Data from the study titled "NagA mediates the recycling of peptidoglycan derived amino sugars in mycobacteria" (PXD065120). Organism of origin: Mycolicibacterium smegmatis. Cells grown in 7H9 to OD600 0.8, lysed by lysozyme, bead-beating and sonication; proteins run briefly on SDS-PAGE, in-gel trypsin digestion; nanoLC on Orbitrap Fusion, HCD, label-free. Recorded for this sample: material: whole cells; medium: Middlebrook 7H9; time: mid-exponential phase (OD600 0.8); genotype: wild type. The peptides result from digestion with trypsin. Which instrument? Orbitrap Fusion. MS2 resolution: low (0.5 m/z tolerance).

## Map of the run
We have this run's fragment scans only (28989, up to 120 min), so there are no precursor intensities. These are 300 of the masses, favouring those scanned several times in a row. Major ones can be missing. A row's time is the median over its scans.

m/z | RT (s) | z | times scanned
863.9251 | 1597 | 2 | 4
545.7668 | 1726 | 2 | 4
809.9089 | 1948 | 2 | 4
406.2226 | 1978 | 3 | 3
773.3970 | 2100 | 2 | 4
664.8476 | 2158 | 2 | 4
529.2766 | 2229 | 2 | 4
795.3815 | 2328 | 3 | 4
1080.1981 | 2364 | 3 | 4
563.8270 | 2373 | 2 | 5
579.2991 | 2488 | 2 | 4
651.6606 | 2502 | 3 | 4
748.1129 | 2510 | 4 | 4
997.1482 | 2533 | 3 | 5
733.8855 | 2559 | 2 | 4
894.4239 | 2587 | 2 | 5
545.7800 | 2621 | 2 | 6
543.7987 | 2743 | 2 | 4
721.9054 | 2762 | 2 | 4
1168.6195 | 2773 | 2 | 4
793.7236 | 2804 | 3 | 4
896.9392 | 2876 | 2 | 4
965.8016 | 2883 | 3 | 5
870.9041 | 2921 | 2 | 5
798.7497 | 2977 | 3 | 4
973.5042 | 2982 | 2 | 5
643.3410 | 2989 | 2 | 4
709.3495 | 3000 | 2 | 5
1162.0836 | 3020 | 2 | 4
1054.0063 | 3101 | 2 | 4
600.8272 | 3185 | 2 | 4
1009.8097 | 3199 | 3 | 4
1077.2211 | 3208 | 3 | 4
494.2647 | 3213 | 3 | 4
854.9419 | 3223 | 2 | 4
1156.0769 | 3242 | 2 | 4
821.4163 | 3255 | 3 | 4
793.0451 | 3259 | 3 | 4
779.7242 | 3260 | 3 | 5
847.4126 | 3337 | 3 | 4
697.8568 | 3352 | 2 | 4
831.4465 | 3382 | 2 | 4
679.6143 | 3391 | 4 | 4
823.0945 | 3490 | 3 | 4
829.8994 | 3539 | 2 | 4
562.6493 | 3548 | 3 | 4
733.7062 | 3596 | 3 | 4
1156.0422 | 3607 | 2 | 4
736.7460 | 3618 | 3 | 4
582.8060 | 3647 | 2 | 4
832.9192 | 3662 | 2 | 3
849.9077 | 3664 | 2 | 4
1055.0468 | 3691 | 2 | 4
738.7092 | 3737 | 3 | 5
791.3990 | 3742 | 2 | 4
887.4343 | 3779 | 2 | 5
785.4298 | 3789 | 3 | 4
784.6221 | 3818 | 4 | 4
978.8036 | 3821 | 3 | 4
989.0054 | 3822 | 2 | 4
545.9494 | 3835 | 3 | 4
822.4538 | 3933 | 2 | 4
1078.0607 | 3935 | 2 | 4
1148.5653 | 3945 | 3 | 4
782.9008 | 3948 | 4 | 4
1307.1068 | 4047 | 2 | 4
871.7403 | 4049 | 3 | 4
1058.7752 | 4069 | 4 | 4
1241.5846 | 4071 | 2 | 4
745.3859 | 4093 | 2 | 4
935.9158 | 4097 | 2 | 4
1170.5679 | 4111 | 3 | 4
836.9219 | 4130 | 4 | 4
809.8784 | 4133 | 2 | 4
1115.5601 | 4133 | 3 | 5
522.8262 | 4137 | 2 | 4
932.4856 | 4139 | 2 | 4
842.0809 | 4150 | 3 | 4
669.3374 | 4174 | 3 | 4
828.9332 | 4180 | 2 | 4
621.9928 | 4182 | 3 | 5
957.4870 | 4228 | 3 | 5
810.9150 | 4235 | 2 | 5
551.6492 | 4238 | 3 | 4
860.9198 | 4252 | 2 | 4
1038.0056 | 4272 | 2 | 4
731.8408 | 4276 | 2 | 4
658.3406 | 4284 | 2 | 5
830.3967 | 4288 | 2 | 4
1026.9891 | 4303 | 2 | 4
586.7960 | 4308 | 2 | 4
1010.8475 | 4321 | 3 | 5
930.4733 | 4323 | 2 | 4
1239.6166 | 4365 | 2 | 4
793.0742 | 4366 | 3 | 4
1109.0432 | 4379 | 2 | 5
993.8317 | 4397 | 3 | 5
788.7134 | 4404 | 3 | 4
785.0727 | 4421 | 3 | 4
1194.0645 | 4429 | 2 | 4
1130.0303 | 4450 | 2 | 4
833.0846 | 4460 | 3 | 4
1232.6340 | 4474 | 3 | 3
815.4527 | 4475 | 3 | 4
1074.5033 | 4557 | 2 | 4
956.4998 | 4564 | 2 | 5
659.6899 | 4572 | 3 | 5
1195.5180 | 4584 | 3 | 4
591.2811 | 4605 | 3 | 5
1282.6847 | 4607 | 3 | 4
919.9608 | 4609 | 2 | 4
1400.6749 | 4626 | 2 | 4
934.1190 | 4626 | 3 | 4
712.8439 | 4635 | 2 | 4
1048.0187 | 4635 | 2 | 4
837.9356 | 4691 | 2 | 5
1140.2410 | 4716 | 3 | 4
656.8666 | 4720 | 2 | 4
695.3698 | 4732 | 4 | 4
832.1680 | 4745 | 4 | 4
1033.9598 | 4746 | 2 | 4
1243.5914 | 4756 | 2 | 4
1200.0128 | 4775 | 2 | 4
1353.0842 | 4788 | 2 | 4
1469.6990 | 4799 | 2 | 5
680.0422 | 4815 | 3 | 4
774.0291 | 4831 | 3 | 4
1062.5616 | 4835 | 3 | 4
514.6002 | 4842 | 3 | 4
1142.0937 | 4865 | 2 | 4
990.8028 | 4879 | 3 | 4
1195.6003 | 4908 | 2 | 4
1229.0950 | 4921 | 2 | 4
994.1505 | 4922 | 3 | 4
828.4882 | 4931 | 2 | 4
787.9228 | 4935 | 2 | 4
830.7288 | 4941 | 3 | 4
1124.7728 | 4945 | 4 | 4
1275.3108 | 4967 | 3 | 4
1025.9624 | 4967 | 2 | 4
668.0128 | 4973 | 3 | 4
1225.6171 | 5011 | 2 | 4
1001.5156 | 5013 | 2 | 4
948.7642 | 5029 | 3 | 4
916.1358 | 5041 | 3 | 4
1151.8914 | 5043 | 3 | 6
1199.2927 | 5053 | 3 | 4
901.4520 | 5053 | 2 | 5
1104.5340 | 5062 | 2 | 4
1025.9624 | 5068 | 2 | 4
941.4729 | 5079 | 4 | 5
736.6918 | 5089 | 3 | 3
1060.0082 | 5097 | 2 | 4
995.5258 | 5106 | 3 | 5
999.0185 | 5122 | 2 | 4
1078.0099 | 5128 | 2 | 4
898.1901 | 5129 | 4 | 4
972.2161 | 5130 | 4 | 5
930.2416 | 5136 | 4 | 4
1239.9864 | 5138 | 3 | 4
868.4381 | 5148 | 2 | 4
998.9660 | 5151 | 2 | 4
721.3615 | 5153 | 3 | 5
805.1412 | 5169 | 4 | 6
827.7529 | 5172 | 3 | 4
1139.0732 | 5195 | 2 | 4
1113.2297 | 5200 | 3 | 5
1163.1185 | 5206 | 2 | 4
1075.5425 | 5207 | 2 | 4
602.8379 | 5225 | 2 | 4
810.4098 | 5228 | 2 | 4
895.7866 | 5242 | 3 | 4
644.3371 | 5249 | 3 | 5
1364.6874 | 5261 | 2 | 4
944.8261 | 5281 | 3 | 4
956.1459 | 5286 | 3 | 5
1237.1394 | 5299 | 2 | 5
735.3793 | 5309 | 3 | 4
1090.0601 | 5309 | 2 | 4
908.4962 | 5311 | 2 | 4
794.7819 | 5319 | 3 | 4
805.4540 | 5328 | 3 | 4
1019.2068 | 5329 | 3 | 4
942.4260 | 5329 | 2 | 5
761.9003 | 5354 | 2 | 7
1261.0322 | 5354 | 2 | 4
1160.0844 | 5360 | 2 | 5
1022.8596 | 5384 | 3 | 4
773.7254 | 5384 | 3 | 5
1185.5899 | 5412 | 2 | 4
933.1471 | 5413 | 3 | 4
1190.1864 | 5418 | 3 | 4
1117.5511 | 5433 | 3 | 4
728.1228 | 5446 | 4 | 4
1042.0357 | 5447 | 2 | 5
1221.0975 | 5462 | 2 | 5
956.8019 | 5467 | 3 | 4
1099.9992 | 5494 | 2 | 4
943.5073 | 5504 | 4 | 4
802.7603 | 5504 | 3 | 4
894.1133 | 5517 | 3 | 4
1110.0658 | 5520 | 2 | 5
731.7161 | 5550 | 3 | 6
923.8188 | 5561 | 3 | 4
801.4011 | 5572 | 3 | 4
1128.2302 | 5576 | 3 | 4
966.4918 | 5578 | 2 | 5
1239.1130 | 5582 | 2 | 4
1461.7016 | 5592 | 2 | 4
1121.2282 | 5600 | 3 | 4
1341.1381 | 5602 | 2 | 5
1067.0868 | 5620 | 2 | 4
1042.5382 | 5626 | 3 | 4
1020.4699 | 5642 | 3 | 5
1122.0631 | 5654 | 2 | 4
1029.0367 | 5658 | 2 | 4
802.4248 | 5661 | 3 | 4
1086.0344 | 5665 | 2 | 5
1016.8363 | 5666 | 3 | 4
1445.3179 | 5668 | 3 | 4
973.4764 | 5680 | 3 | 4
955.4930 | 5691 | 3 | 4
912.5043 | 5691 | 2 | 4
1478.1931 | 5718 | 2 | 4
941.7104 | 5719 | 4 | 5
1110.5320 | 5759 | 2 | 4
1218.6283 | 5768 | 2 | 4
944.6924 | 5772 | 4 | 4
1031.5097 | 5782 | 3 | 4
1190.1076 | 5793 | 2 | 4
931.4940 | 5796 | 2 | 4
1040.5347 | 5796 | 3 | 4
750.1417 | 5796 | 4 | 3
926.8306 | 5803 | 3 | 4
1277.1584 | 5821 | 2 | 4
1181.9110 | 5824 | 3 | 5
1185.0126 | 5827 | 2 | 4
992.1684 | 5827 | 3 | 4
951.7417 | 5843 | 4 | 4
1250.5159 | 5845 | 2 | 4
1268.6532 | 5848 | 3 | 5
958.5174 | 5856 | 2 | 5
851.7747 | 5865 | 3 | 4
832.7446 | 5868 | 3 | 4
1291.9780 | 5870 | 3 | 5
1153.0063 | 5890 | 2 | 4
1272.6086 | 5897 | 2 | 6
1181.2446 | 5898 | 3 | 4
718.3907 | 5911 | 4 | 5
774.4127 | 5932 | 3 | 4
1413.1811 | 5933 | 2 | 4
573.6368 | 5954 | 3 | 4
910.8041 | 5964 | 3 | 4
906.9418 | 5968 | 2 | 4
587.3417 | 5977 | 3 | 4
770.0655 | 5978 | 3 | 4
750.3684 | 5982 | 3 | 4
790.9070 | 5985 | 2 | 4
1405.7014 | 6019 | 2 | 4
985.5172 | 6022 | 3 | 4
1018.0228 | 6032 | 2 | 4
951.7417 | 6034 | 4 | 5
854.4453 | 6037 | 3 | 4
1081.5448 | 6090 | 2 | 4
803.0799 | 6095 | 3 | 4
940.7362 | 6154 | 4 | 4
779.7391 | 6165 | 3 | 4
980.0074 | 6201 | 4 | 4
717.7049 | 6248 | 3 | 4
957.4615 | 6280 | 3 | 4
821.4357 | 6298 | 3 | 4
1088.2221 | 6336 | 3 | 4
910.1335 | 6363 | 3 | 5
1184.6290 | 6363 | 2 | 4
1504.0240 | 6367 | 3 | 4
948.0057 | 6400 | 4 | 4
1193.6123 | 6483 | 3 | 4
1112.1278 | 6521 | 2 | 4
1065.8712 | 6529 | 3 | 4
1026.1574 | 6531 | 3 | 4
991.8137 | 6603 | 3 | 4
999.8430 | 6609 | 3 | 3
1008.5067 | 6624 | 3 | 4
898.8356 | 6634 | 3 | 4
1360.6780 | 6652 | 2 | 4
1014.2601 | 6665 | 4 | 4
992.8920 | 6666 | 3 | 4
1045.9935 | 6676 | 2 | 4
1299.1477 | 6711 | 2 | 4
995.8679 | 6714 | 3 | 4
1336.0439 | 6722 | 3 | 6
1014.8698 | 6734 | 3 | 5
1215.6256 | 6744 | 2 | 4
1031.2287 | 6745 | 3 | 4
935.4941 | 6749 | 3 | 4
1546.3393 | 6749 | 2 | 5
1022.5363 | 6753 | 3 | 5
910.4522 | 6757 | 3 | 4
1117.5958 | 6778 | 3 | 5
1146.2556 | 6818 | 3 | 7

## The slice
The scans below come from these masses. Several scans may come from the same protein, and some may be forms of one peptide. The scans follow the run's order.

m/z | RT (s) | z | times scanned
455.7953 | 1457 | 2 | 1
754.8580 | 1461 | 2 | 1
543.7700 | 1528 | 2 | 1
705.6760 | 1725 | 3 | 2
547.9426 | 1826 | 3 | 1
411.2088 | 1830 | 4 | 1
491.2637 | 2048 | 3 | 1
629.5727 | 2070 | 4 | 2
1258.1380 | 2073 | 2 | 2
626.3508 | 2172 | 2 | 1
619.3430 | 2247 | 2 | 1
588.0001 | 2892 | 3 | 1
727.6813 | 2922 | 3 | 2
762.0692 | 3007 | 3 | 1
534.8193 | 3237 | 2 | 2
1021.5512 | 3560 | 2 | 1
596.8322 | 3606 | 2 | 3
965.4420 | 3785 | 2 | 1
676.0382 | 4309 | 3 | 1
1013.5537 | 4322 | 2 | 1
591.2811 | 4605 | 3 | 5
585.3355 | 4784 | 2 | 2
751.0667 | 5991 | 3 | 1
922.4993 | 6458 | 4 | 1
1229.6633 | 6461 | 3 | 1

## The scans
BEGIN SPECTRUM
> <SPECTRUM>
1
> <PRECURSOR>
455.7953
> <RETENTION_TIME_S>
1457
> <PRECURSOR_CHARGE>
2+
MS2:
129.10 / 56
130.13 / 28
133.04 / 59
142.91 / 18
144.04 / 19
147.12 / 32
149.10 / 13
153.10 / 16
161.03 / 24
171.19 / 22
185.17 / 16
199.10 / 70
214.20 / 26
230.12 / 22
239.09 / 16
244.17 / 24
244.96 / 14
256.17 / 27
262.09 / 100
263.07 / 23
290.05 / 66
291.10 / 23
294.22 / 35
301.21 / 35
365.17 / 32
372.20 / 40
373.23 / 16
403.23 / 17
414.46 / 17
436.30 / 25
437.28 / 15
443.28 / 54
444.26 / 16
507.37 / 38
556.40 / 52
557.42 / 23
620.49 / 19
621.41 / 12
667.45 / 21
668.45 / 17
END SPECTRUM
Likeliest peptide: RVVAALGPK - 0.99
From: Luciferase-like domain-containing protein (MSMEG_1514, A0QSK8)
Marked peaks: 129.10 = a1 | 147.12 = y1 | 239.09 = b2-NH3 | 244.17 = y2 | 256.17 = b2 | 301.21 = y3 | 556.40 = y6 | 557.42 = y6 M+1 | 667.45 = b7

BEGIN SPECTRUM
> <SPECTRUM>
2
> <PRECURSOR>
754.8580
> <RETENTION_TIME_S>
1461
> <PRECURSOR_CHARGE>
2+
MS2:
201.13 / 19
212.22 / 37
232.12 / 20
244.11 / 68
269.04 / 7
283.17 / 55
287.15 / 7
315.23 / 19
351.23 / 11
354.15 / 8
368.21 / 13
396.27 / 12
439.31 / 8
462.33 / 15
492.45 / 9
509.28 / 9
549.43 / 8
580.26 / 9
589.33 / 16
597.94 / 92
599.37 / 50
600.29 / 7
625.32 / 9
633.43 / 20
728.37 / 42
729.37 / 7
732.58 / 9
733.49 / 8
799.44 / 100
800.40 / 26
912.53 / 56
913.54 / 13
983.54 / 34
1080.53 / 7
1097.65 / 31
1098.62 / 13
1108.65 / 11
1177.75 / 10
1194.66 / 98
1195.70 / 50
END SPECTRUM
Likeliest peptide: GGEAPNAIAEHTEGR - 0.99
From: Peptidase M20 domain-containing protein 2 (MSMEG_1679, A0QT17)
Marked peaks: 232.12 = y2 | 244.11 = b3 | 287.15 = a4 | 315.23 = b4 | 462.33 = y4 | 492.45 = y9++ | 509.28 = b6-NH3 | 549.43 = y10++ | 580.26 = b7-NH3 | 597.94 = y11++ | 599.37 = y5 | 600.29 = y5 M+1 | 633.43 = y12++ | 728.37 = y6 | 729.37 = y6 M+1 | 799.44 = y7 | 800.40 = y7 M+1 | 912.53 = y8 | 913.54 = y8 M+1 | 983.54 = y9 | 1080.53 = y10-NH3 | 1097.65 = y10 | 1098.62 = y10 M+1 | 1194.66 = y11 | 1195.70 = y11 M+1

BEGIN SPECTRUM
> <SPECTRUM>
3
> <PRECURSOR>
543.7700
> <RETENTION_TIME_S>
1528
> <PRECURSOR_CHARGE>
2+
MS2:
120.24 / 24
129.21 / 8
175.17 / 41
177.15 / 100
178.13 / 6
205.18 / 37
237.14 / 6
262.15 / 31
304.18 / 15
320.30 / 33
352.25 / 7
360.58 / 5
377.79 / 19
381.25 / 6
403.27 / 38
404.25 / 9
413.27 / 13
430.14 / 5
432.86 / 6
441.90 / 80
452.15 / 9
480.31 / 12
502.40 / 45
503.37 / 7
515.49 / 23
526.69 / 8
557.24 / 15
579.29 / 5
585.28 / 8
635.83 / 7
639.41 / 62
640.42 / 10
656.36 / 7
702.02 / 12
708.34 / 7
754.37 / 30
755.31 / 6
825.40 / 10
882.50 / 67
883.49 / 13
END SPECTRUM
Likeliest peptide: GFGADHVVER - 0.99
From: Zinc-binding alcohol dehydrogenase (MSMEG_4064, A0QZL1)
Marked peaks: 120.24 = immonium F | 175.17 = y1 | 177.15 = a2 | 205.18 = b2 | 262.15 = b3 | 304.18 = y2 | 320.30 = y5++ | 377.79 = y6++ | 403.27 = y3 | 404.25 = y3 M+1 | 413.27 = y7++ | 430.14 = b5-H2O | 432.86 = y8-H2O++ | 441.90 = y8++ | 502.40 = y4 | 503.37 = y4 M+1 | 515.49 = y9++ | 557.24 = a6 | 585.28 = b6 | 639.41 = y5 | 640.42 = y5 M+1 | 656.36 = a7 | 754.37 = y6 | 755.31 = y6 M+1 | 825.40 = y7 | 882.50 = y8 | 883.49 = y8 M+1

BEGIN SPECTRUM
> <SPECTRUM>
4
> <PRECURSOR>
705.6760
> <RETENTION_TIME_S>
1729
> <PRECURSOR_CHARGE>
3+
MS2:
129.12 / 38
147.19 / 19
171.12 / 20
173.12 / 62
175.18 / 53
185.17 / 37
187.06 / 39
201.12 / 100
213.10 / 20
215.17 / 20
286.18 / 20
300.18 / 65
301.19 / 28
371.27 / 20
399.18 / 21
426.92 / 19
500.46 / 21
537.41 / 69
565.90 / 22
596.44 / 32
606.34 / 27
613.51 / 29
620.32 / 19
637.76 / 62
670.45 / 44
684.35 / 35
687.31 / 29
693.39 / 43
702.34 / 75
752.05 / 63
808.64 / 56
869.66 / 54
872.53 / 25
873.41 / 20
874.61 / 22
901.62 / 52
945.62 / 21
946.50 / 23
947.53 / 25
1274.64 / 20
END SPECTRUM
Likeliest peptide: AEIGELVEGSGGGSSTM(+15.99)PHKR - 0.99
From: 3-carboxy-cis,cis-muconate cycloisomerase (MSMEI_2541, I7G8W1)
Marked peaks: 173.12 = a2 | 175.18 = y1 | 201.12 = b2 | 286.18 = a3 or y2-NH3 | 371.27 = b4 | 537.41 = y4 | 565.90 = y11++ | 613.51 = b14-H2O++ or b6 | 637.76 = y13++ | 684.35 = y5 | 702.34 = y14++ | 752.05 = y15++ | 808.64 = y16++ | 872.53 = y7 | 901.62 = y18++ | 1274.64 = y13

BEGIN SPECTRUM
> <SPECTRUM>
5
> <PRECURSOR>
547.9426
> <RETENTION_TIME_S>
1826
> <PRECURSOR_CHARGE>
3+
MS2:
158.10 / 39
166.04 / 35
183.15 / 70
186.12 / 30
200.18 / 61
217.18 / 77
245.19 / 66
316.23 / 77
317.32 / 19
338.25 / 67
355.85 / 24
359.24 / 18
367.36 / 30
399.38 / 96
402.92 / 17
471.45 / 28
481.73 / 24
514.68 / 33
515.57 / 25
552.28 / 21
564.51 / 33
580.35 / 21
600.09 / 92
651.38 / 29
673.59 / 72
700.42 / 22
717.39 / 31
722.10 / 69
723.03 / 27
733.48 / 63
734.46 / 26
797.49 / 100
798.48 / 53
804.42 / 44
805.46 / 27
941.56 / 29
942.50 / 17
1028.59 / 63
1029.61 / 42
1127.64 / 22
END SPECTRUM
Likeliest peptide: AQPFAVSHSHIEYR - 0.99
From: Peptidase M20 domain-containing protein 2 (MSMEG_1679, A0QT17)
Marked peaks: 183.15 = b2-NH3 | 200.18 = b2 | 338.25 = y2 | 359.24 = y5++ | 402.92 = y6++ | 471.45 = y7++ | 481.73 = y12+++ | 514.68 = y8++ | 564.51 = y9++ | 580.35 = y4 | 600.09 = y10++ | 673.59 = y11++ | 700.42 = y5-NH3 | 717.39 = y5 | 722.10 = y12++ | 804.42 = y6 | 805.46 = y6 M+1 | 941.56 = y7 | 942.50 = y7 M+1 | 1028.59 = y8 | 1029.61 = y8 M+1 | 1127.64 = y9

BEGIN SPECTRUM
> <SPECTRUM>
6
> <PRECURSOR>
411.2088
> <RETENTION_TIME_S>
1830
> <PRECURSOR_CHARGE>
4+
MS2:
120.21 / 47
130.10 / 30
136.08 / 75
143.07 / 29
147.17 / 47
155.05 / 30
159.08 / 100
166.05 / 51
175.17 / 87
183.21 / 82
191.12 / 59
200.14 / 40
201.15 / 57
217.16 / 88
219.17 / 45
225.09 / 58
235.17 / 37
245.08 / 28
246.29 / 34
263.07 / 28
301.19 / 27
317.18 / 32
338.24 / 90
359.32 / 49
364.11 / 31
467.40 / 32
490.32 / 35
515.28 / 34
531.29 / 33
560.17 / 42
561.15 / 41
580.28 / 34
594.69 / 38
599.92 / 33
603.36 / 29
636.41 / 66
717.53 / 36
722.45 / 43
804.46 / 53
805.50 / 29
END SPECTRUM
The same neutral mass as scan 5, in a different charge state and at about the same time. Shared peaks include scan 5's b2, y2, y4, y5, y6 and y10++.
Likeliest peptide: AQPFAVSHSHIEYR - 0.99
From: Peptidase M20 domain-containing protein 2 (MSMEG_1679, A0QT17)
Marked peaks: 120.21 = immonium F | 136.08 = immonium Y | 175.17 = y1 | 200.14 = b2 | 338.24 = y2 | 467.40 = y3 | 515.28 = b5 | 580.28 = y4 | 599.92 = y10++ | 717.53 = y5 | 804.46 = y6 | 805.50 = y6 M+1

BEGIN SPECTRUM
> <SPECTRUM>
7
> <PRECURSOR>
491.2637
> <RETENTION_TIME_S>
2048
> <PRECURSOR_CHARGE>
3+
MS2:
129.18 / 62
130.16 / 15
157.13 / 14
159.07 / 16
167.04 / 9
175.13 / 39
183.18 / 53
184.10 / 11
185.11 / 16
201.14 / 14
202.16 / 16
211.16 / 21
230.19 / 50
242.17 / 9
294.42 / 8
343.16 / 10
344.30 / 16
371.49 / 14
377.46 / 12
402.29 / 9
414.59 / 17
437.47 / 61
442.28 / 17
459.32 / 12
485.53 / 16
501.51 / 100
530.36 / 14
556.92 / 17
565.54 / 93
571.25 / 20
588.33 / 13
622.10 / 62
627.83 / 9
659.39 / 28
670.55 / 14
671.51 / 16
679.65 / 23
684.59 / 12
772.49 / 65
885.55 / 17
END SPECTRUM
Likeliest peptide: NDLKQWVEAGRR - 0.99
From: Nucleoid-associated protein Lsr2 (lsr2, I7GA06)
Marked peaks: 157.13 = y1-H2O | 159.07 = immonium W | 175.13 = y1 | 202.16 = a2 | 294.42 = y5++ | 343.16 = b3 | 344.30 = y6++ | 377.46 = y9+++ | 437.47 = y7++ | 442.28 = y4-NH3 | 459.32 = y4 | 485.53 = p-H2O+++ | 501.51 = y8++ | 565.54 = y9++ | 588.33 = y5 | 622.10 = y10++ | 679.65 = y11++

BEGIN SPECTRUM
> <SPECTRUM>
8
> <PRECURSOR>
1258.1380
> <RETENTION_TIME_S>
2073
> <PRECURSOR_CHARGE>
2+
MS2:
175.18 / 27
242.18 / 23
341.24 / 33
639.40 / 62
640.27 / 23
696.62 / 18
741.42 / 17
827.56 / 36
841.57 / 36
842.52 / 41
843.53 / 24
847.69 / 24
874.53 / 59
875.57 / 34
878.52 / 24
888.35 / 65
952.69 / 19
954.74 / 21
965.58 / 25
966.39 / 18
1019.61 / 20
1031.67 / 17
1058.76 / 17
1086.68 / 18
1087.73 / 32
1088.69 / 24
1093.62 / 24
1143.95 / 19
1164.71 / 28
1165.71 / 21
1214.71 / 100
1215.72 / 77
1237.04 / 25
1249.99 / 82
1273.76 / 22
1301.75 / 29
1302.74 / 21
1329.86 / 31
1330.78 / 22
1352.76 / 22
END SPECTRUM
Likeliest peptide: VLQLSAEHSAGAHPYLTTPEHTR - 0.99
From: Luciferase-like domain-containing protein (MSMEG_1514, A0QSK8)
Marked peaks: 175.18 = y1 | 341.24 = b3 | 639.40 = y5 | 640.27 = y5 M+1 | 741.42 = b7 | 841.57 = y7 | 878.52 = b8 | 888.35 = y16++ or b17++ | 952.69 = y17++ | 954.74 = y8 | 965.58 = b9 | 966.39 = b9 M+1 | 1019.61 = b10-NH3 | 1031.67 = y19++ | 1093.62 = b11 | 1164.71 = b12 | 1165.71 = b12 M+1 | 1214.71 = y10 | 1215.72 = y10 M+1 | 1273.76 = a13 | 1301.75 = b13 | 1302.74 = b13 M+1

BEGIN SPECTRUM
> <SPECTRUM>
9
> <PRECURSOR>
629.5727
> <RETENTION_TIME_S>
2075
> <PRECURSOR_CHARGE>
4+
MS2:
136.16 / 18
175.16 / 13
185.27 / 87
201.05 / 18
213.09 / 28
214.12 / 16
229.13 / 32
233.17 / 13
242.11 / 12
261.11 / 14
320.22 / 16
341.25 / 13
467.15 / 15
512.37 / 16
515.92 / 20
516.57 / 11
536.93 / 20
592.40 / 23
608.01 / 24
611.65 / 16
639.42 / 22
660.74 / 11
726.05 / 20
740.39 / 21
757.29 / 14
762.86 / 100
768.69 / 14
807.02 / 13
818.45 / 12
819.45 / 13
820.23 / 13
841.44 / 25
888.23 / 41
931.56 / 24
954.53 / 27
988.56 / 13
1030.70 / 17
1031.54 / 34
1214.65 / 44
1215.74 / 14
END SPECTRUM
The same neutral mass as scan 8, in a different charge state and at about the same time. Shared peaks include that scan's b3, y1, y5, y7, y8, y10 and y19++.
Likeliest peptide: VLQLSAEHSAGAHPYLTTPEHTR - 0.99
From: Luciferase-like domain-containing protein (MSMEG_1514, A0QSK8)
Marked peaks: 136.16 = immonium Y | 175.16 = y1 | 185.27 = a2 | 213.09 = b2 | 320.22 = y5++ | 341.25 = b3 | 467.15 = b14+++ | 608.01 = y10++ | 639.42 = y5 | 726.05 = y20+++ | 740.39 = y6 | 768.69 = y21+++ | 819.45 = y15++ | 841.44 = y7 | 888.23 = y16++ | 954.53 = y8 | 1031.54 = y19++ | 1214.65 = y10 | 1215.74 = y10 M+1

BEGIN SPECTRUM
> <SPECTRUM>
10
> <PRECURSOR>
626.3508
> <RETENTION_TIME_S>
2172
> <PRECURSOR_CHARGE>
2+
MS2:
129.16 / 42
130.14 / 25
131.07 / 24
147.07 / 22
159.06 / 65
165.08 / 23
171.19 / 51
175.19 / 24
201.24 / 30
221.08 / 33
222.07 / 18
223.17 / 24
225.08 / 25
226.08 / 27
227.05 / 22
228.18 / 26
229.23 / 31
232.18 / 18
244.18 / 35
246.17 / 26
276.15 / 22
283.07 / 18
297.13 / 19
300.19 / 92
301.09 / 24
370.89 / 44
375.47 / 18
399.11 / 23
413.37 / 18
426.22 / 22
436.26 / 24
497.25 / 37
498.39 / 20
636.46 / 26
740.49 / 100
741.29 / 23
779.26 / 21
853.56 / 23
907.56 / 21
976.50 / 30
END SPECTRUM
Likeliest peptide: VAEVLPAEQAPK - 0.99
From: a variant or close relative of Zinc-binding alcohol dehydrogenase (MSMEG_4064, A0QZL1)
Marked peaks: 129.16 = y1-H2O | 147.07 = y1 | 171.19 = b2 | 244.18 = y2 | 300.19 = b3 | 370.89 = y7++ | 426.22 = y4-NH3 | 740.49 = y7 | 741.29 = y7 M+1 | 853.56 = y8

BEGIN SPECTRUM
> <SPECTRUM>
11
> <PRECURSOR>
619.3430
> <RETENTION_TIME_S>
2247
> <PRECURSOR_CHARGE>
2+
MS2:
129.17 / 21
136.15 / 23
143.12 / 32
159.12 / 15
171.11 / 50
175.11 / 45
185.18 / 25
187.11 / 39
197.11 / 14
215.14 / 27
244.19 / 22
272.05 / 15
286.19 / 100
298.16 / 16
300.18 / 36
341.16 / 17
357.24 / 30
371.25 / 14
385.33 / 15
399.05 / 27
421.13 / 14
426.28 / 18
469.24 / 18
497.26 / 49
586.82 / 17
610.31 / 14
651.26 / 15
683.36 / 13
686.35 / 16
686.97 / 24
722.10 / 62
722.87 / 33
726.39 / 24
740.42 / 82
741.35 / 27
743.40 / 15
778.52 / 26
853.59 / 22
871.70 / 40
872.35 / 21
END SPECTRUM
Likeliest peptide: VADVLPAEQAPK - 0.90
From: Zinc-binding alcohol dehydrogenase (MSMEG_4064, A0QZL1)
Marked peaks: 129.17 = y1-H2O | 143.12 = a2 | 171.11 = b2 | 244.19 = y2 | 286.19 = b3 | 298.16 = y3-NH3 | 357.24 = a4 | 385.33 = b4 | 426.28 = y4-NH3 | 610.31 = p-H2O++ | 740.42 = y7 | 741.35 = y7 M+1 | 853.59 = y8

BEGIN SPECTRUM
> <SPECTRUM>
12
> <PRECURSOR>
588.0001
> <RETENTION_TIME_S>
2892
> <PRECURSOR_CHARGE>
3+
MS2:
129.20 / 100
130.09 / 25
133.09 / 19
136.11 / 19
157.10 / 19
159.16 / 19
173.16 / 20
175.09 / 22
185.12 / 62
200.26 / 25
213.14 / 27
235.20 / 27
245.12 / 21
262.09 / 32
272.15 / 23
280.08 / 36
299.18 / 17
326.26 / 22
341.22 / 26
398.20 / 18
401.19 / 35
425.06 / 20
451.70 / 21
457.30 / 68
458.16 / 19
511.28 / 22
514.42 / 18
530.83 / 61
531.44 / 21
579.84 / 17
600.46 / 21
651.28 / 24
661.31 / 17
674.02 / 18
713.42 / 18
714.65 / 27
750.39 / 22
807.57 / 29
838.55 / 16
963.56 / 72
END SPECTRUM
Likeliest peptide: AKDTLALIEGVGHPNVK - 0.99
From: Xylose isomerase domain protein TIM barrel (MSMEI_4535, I7GDW3)
Marked peaks: 129.20 = y1-H2O | 200.26 = b2 | 326.26 = y6++ | 398.20 = b4-H2O | 457.30 = y4 | 458.16 = y4 M+1 | 511.28 = b5-H2O | 600.46 = b6 | 651.28 = y6 | 674.02 = y13++ | 713.42 = b7 | 750.39 = y7 | 807.57 = y8

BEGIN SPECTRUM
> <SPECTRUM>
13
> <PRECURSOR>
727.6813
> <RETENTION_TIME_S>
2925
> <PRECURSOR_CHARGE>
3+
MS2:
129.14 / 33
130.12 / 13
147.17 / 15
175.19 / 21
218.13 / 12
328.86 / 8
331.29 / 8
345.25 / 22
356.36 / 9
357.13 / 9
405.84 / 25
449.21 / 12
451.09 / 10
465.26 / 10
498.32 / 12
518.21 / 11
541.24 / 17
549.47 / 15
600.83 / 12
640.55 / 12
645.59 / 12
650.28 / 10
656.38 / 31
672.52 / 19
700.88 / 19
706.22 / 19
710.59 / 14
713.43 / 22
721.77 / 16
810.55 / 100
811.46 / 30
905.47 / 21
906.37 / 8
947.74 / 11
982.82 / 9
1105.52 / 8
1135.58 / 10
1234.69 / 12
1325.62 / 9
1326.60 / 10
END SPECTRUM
Likeliest peptide: GGFDGQHFAAM(+15.99)VHPGPVDVAR - 0.90
From: Peptidase M20 domain-containing protein 2 (MSMEG_1679, A0QT17)
Marked peaks: 175.19 = y1 | 328.86 = y6++ | 345.25 = y3 | 405.84 = y8++ | 656.38 = y6 | 713.43 = y7 | 721.77 = p-H2O+++ | 810.55 = y8 or y15++ | 1135.58 = b11 | 1234.69 = b12

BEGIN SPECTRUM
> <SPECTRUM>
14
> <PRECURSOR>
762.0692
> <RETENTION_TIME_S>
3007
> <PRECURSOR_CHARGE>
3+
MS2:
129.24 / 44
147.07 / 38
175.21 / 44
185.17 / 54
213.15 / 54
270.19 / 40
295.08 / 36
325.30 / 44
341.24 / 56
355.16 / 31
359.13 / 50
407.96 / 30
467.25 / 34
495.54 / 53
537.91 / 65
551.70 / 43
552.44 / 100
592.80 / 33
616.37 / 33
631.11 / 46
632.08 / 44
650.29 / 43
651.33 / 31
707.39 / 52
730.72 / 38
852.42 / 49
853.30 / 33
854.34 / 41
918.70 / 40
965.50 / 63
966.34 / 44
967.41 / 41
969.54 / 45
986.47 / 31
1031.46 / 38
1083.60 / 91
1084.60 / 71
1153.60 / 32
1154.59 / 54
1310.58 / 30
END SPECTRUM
Likeliest peptide: LSEHLAAGADHVPVQVLTSPDK - 0.90
From: Luciferase-like domain-containing protein (MSMEG_1514, A0QSK8)
Marked peaks: 147.07 = y1 | 359.13 = y3 | 467.25 = b4 | 551.70 = b11++ | 650.29 = b13++ | 965.50 = b10 | 966.34 = b10 M+1 | 986.47 = y9 | 1083.60 = y10 | 1084.60 = y10 M+1

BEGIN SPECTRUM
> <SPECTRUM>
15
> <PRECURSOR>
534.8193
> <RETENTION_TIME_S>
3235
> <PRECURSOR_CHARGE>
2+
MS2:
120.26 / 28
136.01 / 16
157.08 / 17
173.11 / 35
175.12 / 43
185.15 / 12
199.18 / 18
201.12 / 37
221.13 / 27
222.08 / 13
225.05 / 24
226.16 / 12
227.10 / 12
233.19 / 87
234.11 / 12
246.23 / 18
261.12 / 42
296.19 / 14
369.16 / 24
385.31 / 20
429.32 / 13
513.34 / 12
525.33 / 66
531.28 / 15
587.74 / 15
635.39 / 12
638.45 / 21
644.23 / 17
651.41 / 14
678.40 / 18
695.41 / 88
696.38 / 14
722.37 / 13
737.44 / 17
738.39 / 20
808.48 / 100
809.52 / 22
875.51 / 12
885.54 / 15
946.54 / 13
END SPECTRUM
Likeliest peptide: FLLGIGVGHR - 0.99
From: Luciferase-like domain-containing protein (MSMEG_1514, A0QSK8)
Marked peaks: 157.08 = y1-H2O | 175.12 = y1 | 233.19 = a2 | 261.12 = b2 | 369.16 = y3 | 525.33 = y5 | 638.45 = y6 | 678.40 = y7-NH3 | 695.41 = y7 | 696.38 = y7 M+1 | 808.48 = y8 | 809.52 = y8 M+1

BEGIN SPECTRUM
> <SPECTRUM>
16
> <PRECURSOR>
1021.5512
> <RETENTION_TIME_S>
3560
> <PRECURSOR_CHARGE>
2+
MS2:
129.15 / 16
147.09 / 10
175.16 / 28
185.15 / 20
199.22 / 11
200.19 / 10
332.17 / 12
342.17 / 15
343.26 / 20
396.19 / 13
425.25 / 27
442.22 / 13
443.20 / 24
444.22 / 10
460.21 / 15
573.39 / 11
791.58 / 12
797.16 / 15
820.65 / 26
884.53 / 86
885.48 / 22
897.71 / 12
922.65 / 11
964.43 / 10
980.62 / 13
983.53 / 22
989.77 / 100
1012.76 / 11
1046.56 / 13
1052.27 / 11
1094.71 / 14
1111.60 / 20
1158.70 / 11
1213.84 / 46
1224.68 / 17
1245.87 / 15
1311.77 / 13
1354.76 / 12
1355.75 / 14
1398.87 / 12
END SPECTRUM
Likeliest peptide: ALM(+15.99)AGLASSLKVPSEEVPAR - 0.99
From: Alanine--tRNA ligase (alaS, A0QWQ4)
Marked peaks: 175.16 = y1 | 185.15 = b2 | 332.17 = b3 | 343.26 = y3 | 425.25 = y4-NH3 | 442.22 = b5-H2O or y4 | 443.20 = b5-NH3 | 444.22 = b5-NH3 M+1 | 460.21 = b5 | 573.39 = b6 | 820.65 = y16++ | 884.53 = y8 | 885.48 = y8 M+1 | 983.53 = y9 | 1012.76 = p-H2O++ | 1111.60 = y10 | 1158.70 = b12 | 1224.68 = y11 | 1311.77 = y12 | 1398.87 = y13

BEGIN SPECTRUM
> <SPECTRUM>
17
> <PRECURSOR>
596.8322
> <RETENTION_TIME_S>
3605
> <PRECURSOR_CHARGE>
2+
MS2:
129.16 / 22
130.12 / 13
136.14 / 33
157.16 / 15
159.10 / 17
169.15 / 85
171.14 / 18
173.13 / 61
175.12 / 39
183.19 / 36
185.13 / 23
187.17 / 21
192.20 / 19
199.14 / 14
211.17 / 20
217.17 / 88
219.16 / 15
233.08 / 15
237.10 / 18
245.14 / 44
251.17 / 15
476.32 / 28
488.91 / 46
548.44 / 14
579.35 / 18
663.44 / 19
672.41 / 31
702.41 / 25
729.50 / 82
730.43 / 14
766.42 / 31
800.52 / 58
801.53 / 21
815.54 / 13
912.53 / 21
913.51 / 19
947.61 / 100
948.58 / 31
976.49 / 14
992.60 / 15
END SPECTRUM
Likeliest peptide: IMFAGPVTTVR as its M+1 isotope - 0.99
From: Putative 4-hydroxy-4-methyl-2-oxoglutarate aldolase (rraA, A0R664)
Marked peaks: 157.16 = y1-H2O | 175.12 = y1 | 217.17 = a2 | 245.14 = b2 | 476.32 = y4 | 672.41 = y6 | 729.50 = y7 | 730.43 = y7 M+1 | 800.52 = y8 | 801.53 = y8 M+1 | 947.61 = y9 | 948.58 = y9 M+1

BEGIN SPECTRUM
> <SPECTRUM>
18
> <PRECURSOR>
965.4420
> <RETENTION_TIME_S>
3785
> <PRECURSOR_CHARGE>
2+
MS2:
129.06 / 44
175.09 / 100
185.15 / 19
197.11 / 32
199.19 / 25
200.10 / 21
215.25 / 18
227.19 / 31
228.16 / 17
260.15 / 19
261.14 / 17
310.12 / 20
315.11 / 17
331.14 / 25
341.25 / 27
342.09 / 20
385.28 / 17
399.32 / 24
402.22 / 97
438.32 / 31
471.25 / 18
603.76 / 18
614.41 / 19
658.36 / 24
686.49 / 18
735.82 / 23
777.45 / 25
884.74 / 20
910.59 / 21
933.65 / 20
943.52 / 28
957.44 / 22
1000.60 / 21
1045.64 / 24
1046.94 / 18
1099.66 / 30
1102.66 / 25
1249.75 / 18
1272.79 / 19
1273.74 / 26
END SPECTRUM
Likeliest peptide: AMGAMAMFGERYPDQVR - 0.90
From: Alanine--tRNA ligase (alaS, A0QWQ4)
Marked peaks: 175.09 = y1 or a2 | 185.15 = b2-H2O | 260.15 = b3 | 331.14 = b4 | 385.28 = y3-NH3 | 402.22 = y3 | 614.41 = y5 | 777.45 = y6 | 933.65 = y7

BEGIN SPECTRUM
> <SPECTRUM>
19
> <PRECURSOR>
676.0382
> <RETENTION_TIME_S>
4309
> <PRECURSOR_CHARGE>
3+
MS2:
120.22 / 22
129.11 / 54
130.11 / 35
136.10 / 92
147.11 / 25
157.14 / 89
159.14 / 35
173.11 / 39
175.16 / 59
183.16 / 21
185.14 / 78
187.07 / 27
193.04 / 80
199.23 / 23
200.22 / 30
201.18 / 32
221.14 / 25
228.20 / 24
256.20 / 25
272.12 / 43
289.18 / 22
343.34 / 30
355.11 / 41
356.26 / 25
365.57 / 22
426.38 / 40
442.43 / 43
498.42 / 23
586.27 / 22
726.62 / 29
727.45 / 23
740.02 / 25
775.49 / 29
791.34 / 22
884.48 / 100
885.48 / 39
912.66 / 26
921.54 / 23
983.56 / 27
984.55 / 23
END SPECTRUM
Relative to scan 16, the neutral mass is about 16.00 Da lighter. The peaks in common include scan 16's b2, y1, y3, y8 and y9.
Likeliest peptide: ALMAGLASSLKVPSEEVPAR - 0.90
From: Alanine--tRNA ligase (alaS, A0QWQ4)
Marked peaks: 157.14 = a2 or y1-H2O | 175.16 = y1 | 185.14 = b2 | 228.20 = y2-H2O | 343.34 = y3 | 442.43 = y4 | 726.62 = y14-H2O++ | 884.48 = y8 | 885.48 = y8 M+1 | 912.66 = y18-H2O++ | 921.54 = y18++ | 983.56 = y9

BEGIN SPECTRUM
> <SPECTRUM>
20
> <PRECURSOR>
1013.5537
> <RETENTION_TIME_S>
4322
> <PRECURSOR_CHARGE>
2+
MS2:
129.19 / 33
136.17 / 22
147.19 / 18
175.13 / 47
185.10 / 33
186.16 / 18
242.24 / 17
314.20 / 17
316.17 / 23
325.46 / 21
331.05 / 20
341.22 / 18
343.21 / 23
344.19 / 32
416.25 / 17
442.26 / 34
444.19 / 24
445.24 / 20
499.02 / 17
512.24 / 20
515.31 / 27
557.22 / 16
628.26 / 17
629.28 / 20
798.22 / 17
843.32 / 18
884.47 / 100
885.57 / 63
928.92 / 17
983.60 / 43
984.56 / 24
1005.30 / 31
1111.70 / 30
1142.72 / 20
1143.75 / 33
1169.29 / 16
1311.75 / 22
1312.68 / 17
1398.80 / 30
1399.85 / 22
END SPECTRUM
The same neutral mass as scan 19, in a different charge state and at about the same time. Recurring here: that scan's b2, y1, y3, y4, y8 and y9.
Likeliest peptide: ALMAGLASSLKVPSEEVPAR - 0.99
From: Alanine--tRNA ligase (alaS, A0QWQ4)
Marked peaks: 175.13 = y1 | 185.10 = b2 | 316.17 = b3 | 343.21 = y3 | 416.25 = a5 | 442.26 = y4 | 444.19 = b5 | 557.22 = b6 | 628.26 = b7 | 884.47 = y8 | 885.57 = y8 M+1 | 983.60 = y9 | 984.56 = y9 M+1 | 1111.70 = y10 | 1142.72 = b12 | 1311.75 = y12 | 1312.68 = y12 M+1 | 1398.80 = y13 | 1399.85 = y13 M+1

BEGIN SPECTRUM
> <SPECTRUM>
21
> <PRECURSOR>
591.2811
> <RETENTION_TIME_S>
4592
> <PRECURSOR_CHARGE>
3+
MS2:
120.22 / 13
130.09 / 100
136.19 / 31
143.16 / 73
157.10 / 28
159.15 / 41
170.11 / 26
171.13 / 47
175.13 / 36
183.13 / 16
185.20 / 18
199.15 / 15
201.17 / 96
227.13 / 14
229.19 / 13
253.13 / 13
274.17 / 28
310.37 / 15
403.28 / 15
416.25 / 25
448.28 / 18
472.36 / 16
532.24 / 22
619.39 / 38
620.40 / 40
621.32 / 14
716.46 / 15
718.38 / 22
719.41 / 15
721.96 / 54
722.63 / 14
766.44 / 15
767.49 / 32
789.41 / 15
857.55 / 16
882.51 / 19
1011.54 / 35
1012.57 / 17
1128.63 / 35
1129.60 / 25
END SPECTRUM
Likeliest peptide: DLYDHPEIAWEEVR - 0.99
From: Peptidase M20 domain-containing protein 2 (MSMEG_1679, A0QT17)
Marked peaks: 136.19 = immonium Y | 157.10 = y1-H2O | 159.15 = immonium W | 175.13 = y1 | 201.17 = a2 | 229.19 = b2 | 274.17 = y2 | 403.28 = y3 | 532.24 = y4 | 718.38 = y5 | 789.41 = y6 | 1128.63 = y9 | 1129.60 = y9 M+1

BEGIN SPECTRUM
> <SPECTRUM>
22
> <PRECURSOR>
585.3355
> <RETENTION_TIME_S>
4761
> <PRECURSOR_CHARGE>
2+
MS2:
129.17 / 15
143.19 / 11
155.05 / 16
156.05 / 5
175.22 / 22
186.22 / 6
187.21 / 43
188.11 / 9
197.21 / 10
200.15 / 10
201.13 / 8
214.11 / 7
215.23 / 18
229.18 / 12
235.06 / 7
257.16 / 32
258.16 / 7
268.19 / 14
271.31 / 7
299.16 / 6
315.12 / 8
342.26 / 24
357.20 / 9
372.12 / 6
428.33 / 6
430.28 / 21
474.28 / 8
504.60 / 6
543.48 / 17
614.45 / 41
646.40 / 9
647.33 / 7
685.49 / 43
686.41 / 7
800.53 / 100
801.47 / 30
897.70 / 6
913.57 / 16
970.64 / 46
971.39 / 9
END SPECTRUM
Likeliest peptide: GAAGIDAALAALR - 0.99
From: Alanine--tRNA ligase (alaS, A0QWQ4)
Marked peaks: 129.17 = b2 | 175.22 = y1 | 200.15 = b3 | 229.18 = a4 | 257.16 = b4 | 271.31 = y2-NH3 | 342.26 = a5 or y3-NH3 | 430.28 = y4 | 543.48 = y5 | 614.45 = y6 | 685.49 = y7 | 686.41 = y7 M+1 | 800.53 = y8 | 801.47 = y8 M+1 | 913.57 = y9 | 970.64 = y10

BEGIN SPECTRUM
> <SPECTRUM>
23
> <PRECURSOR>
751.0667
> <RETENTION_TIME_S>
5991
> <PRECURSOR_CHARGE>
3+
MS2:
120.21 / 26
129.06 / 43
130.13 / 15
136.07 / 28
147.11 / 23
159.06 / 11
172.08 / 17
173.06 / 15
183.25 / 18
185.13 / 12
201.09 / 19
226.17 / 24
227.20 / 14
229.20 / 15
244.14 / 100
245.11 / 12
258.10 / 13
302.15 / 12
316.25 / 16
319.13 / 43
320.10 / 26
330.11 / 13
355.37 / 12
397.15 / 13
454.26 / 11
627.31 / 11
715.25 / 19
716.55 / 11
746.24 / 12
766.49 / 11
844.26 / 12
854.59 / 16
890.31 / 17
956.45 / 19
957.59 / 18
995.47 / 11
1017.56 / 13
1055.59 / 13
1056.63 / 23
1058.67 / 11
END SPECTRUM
Likeliest peptide: KPLDALTDYLDKLDSYGVPK - 0.90
From: Luciferase-like domain-containing protein (MSMEG_1514, A0QSK8)
Marked peaks: 129.06 = y1-H2O | 136.07 = immonium Y | 147.11 = y1 | 172.08 = y3++ | 226.17 = b2 | 244.14 = y2 | 454.26 = b4 | 854.59 = b8 | 1017.56 = b9

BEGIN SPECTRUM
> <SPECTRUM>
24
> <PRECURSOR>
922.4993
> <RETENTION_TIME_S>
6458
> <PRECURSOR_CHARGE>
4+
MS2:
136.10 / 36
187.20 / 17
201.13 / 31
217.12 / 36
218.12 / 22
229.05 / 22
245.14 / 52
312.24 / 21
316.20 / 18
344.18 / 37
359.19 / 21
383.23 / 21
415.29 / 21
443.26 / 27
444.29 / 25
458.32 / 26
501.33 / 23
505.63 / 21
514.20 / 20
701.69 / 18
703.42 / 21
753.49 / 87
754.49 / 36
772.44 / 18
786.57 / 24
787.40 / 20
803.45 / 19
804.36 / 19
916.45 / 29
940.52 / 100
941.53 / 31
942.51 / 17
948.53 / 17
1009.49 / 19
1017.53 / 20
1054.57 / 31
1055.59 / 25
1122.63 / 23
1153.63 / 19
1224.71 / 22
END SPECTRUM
Likeliest peptide: GKLGSEPAVVALIAEGENDAVPFVVAVNPAAQDLGLR - 0.90
From: Alanine--tRNA ligase (alaS, A0QWQ4)
Marked peaks: 415.29 = a5 | 443.26 = b5 | 458.32 = y4 | 505.63 = b11++ | 772.44 = y7 | 940.52 = y9 | 941.53 = y9 M+1 | 1009.49 = b11 | 1054.57 = y10 | 1055.59 = y10 M+1 | 1122.63 = b12 | 1153.63 = y11 | 1224.71 = y12

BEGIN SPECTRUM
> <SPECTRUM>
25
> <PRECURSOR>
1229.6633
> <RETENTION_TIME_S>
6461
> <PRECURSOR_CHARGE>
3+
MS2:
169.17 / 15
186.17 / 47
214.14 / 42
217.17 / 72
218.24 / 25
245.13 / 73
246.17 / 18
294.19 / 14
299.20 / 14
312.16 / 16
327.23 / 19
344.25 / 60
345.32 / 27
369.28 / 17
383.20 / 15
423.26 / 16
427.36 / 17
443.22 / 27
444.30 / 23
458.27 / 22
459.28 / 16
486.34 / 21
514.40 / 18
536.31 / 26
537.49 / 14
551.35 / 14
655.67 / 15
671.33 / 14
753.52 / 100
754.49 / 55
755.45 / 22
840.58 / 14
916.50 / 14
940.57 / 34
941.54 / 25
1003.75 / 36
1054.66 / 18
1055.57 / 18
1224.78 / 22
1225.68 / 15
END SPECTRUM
The same neutral mass as scan 24, in a different charge state and at about the same time. Recurring here: scan 24's b5, y4, y9, y10 and y12.
Likeliest peptide: GKLGSEPAVVALIAEGENDAVPFVVAVNPAAQDLGLR - 0.60
From: Alanine--tRNA ligase (alaS, A0QWQ4), if the peptide is right
Marked peaks: 169.17 = b2-NH3 | 186.17 = b2 | 299.20 = b3 | 327.23 = y3-H2O | 443.22 = b5 | 458.27 = y4 | 940.57 = y9 | 941.54 = y9 M+1 | 1054.66 = y10 | 1224.78 = y12 | 1225.68 = y12 M+1

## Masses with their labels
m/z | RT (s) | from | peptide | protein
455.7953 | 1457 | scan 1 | RVVAALGPK | Luciferase-like domain-containing protein (A0QSK8)
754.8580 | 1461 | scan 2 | GGEAPNAIAEHTEGR | Peptidase M20 domain-containing protein 2 (A0QT17)
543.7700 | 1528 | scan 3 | GFGADHVVER | Zinc-binding alcohol dehydrogenase (A0QZL1)
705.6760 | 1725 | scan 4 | AEIGELVEGSGGGSSTM(+15.99)PHKR | 3-carboxy-cis,cis-muconate cycloisomerase (I7G8W1)
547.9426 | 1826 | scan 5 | AQPFAVSHSHIEYR | Peptidase M20 domain-containing protein 2 (A0QT17)
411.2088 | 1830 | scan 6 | AQPFAVSHSHIEYR | Peptidase M20 domain-containing protein 2 (A0QT17)
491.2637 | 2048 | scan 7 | NDLKQWVEAGRR | lsr2
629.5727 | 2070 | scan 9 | VLQLSAEHSAGAHPYLTTPEHTR | Luciferase-like domain-containing protein (A0QSK8)
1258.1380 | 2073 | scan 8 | VLQLSAEHSAGAHPYLTTPEHTR | Luciferase-like domain-containing protein (A0QSK8)
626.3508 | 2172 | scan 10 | VAEVLPAEQAPK | a variant or close relative of Zinc-binding alcohol dehydrogenase (A0QZL1)
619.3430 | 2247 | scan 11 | VADVLPAEQAPK | Zinc-binding alcohol dehydrogenase (A0QZL1)
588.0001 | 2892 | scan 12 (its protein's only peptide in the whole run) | AKDTLALIEGVGHPNVK | Xylose isomerase domain protein TIM barrel (I7GDW3) (rests on one peptide)
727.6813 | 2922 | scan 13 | GGFDGQHFAAM(+15.99)VHPGPVDVAR | Peptidase M20 domain-containing protein 2 (A0QT17)
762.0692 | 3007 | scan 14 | LSEHLAAGADHVPVQVLTSPDK | Luciferase-like domain-containing protein (A0QSK8)
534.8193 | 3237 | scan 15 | FLLGIGVGHR | Luciferase-like domain-containing protein (A0QSK8)
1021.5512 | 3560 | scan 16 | ALM(+15.99)AGLASSLKVPSEEVPAR | alaS
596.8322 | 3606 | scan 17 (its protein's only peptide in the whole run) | IMFAGPVTTVR as its M+1 isotope | rraA (rests on one peptide)
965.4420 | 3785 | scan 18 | AMGAMAMFGERYPDQVR | alaS
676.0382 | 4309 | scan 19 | ALMAGLASSLKVPSEEVPAR | alaS
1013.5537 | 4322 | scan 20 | ALMAGLASSLKVPSEEVPAR | alaS
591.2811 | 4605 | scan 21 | DLYDHPEIAWEEVR | Peptidase M20 domain-containing protein 2 (A0QT17)
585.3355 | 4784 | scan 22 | GAAGIDAALAALR | alaS
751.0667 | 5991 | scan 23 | KPLDALTDYLDKLDSYGVPK | Luciferase-like domain-containing protein (A0QSK8)
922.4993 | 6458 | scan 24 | GKLGSEPAVVALIAEGENDAVPFVVAVNPAAQDLGLR | alaS
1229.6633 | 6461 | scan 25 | GKLGSEPAVVALIAEGENDAVPFVVAVNPAAQDLGLR (uncertain) | alaS, if the peptide is right

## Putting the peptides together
- Scans 1, 8, 9, 14, 15 and 23: 5 peptides of Luciferase-like domain-containing protein (MSMEG_1514, A0QSK8). These scans cover residues 109-118, 126-145, 148-179 and 262-283 of its 298 residues.
- Scans 2, 5, 6, 13 and 21: 4 peptides of Peptidase M20 domain-containing protein 2 (MSMEG_1679, A0QT17). These scans cover residues 25-38, 140-174 and 221-235 of its 385 residues.
- Scans 3, 10 and 11: 3 peptides of Zinc-binding alcohol dehydrogenase (MSMEG_4064, A0QZL1) or of its close relatives.
- Scans 16, 18, 19, 20, 22 and 24: 4 peptides of Alanine--tRNA ligase (alaS, A0QWQ4). These scans cover residues 654-670, 729-748, 813-849 and 878-890 of its 896 residues. Scan 25 may belong here too.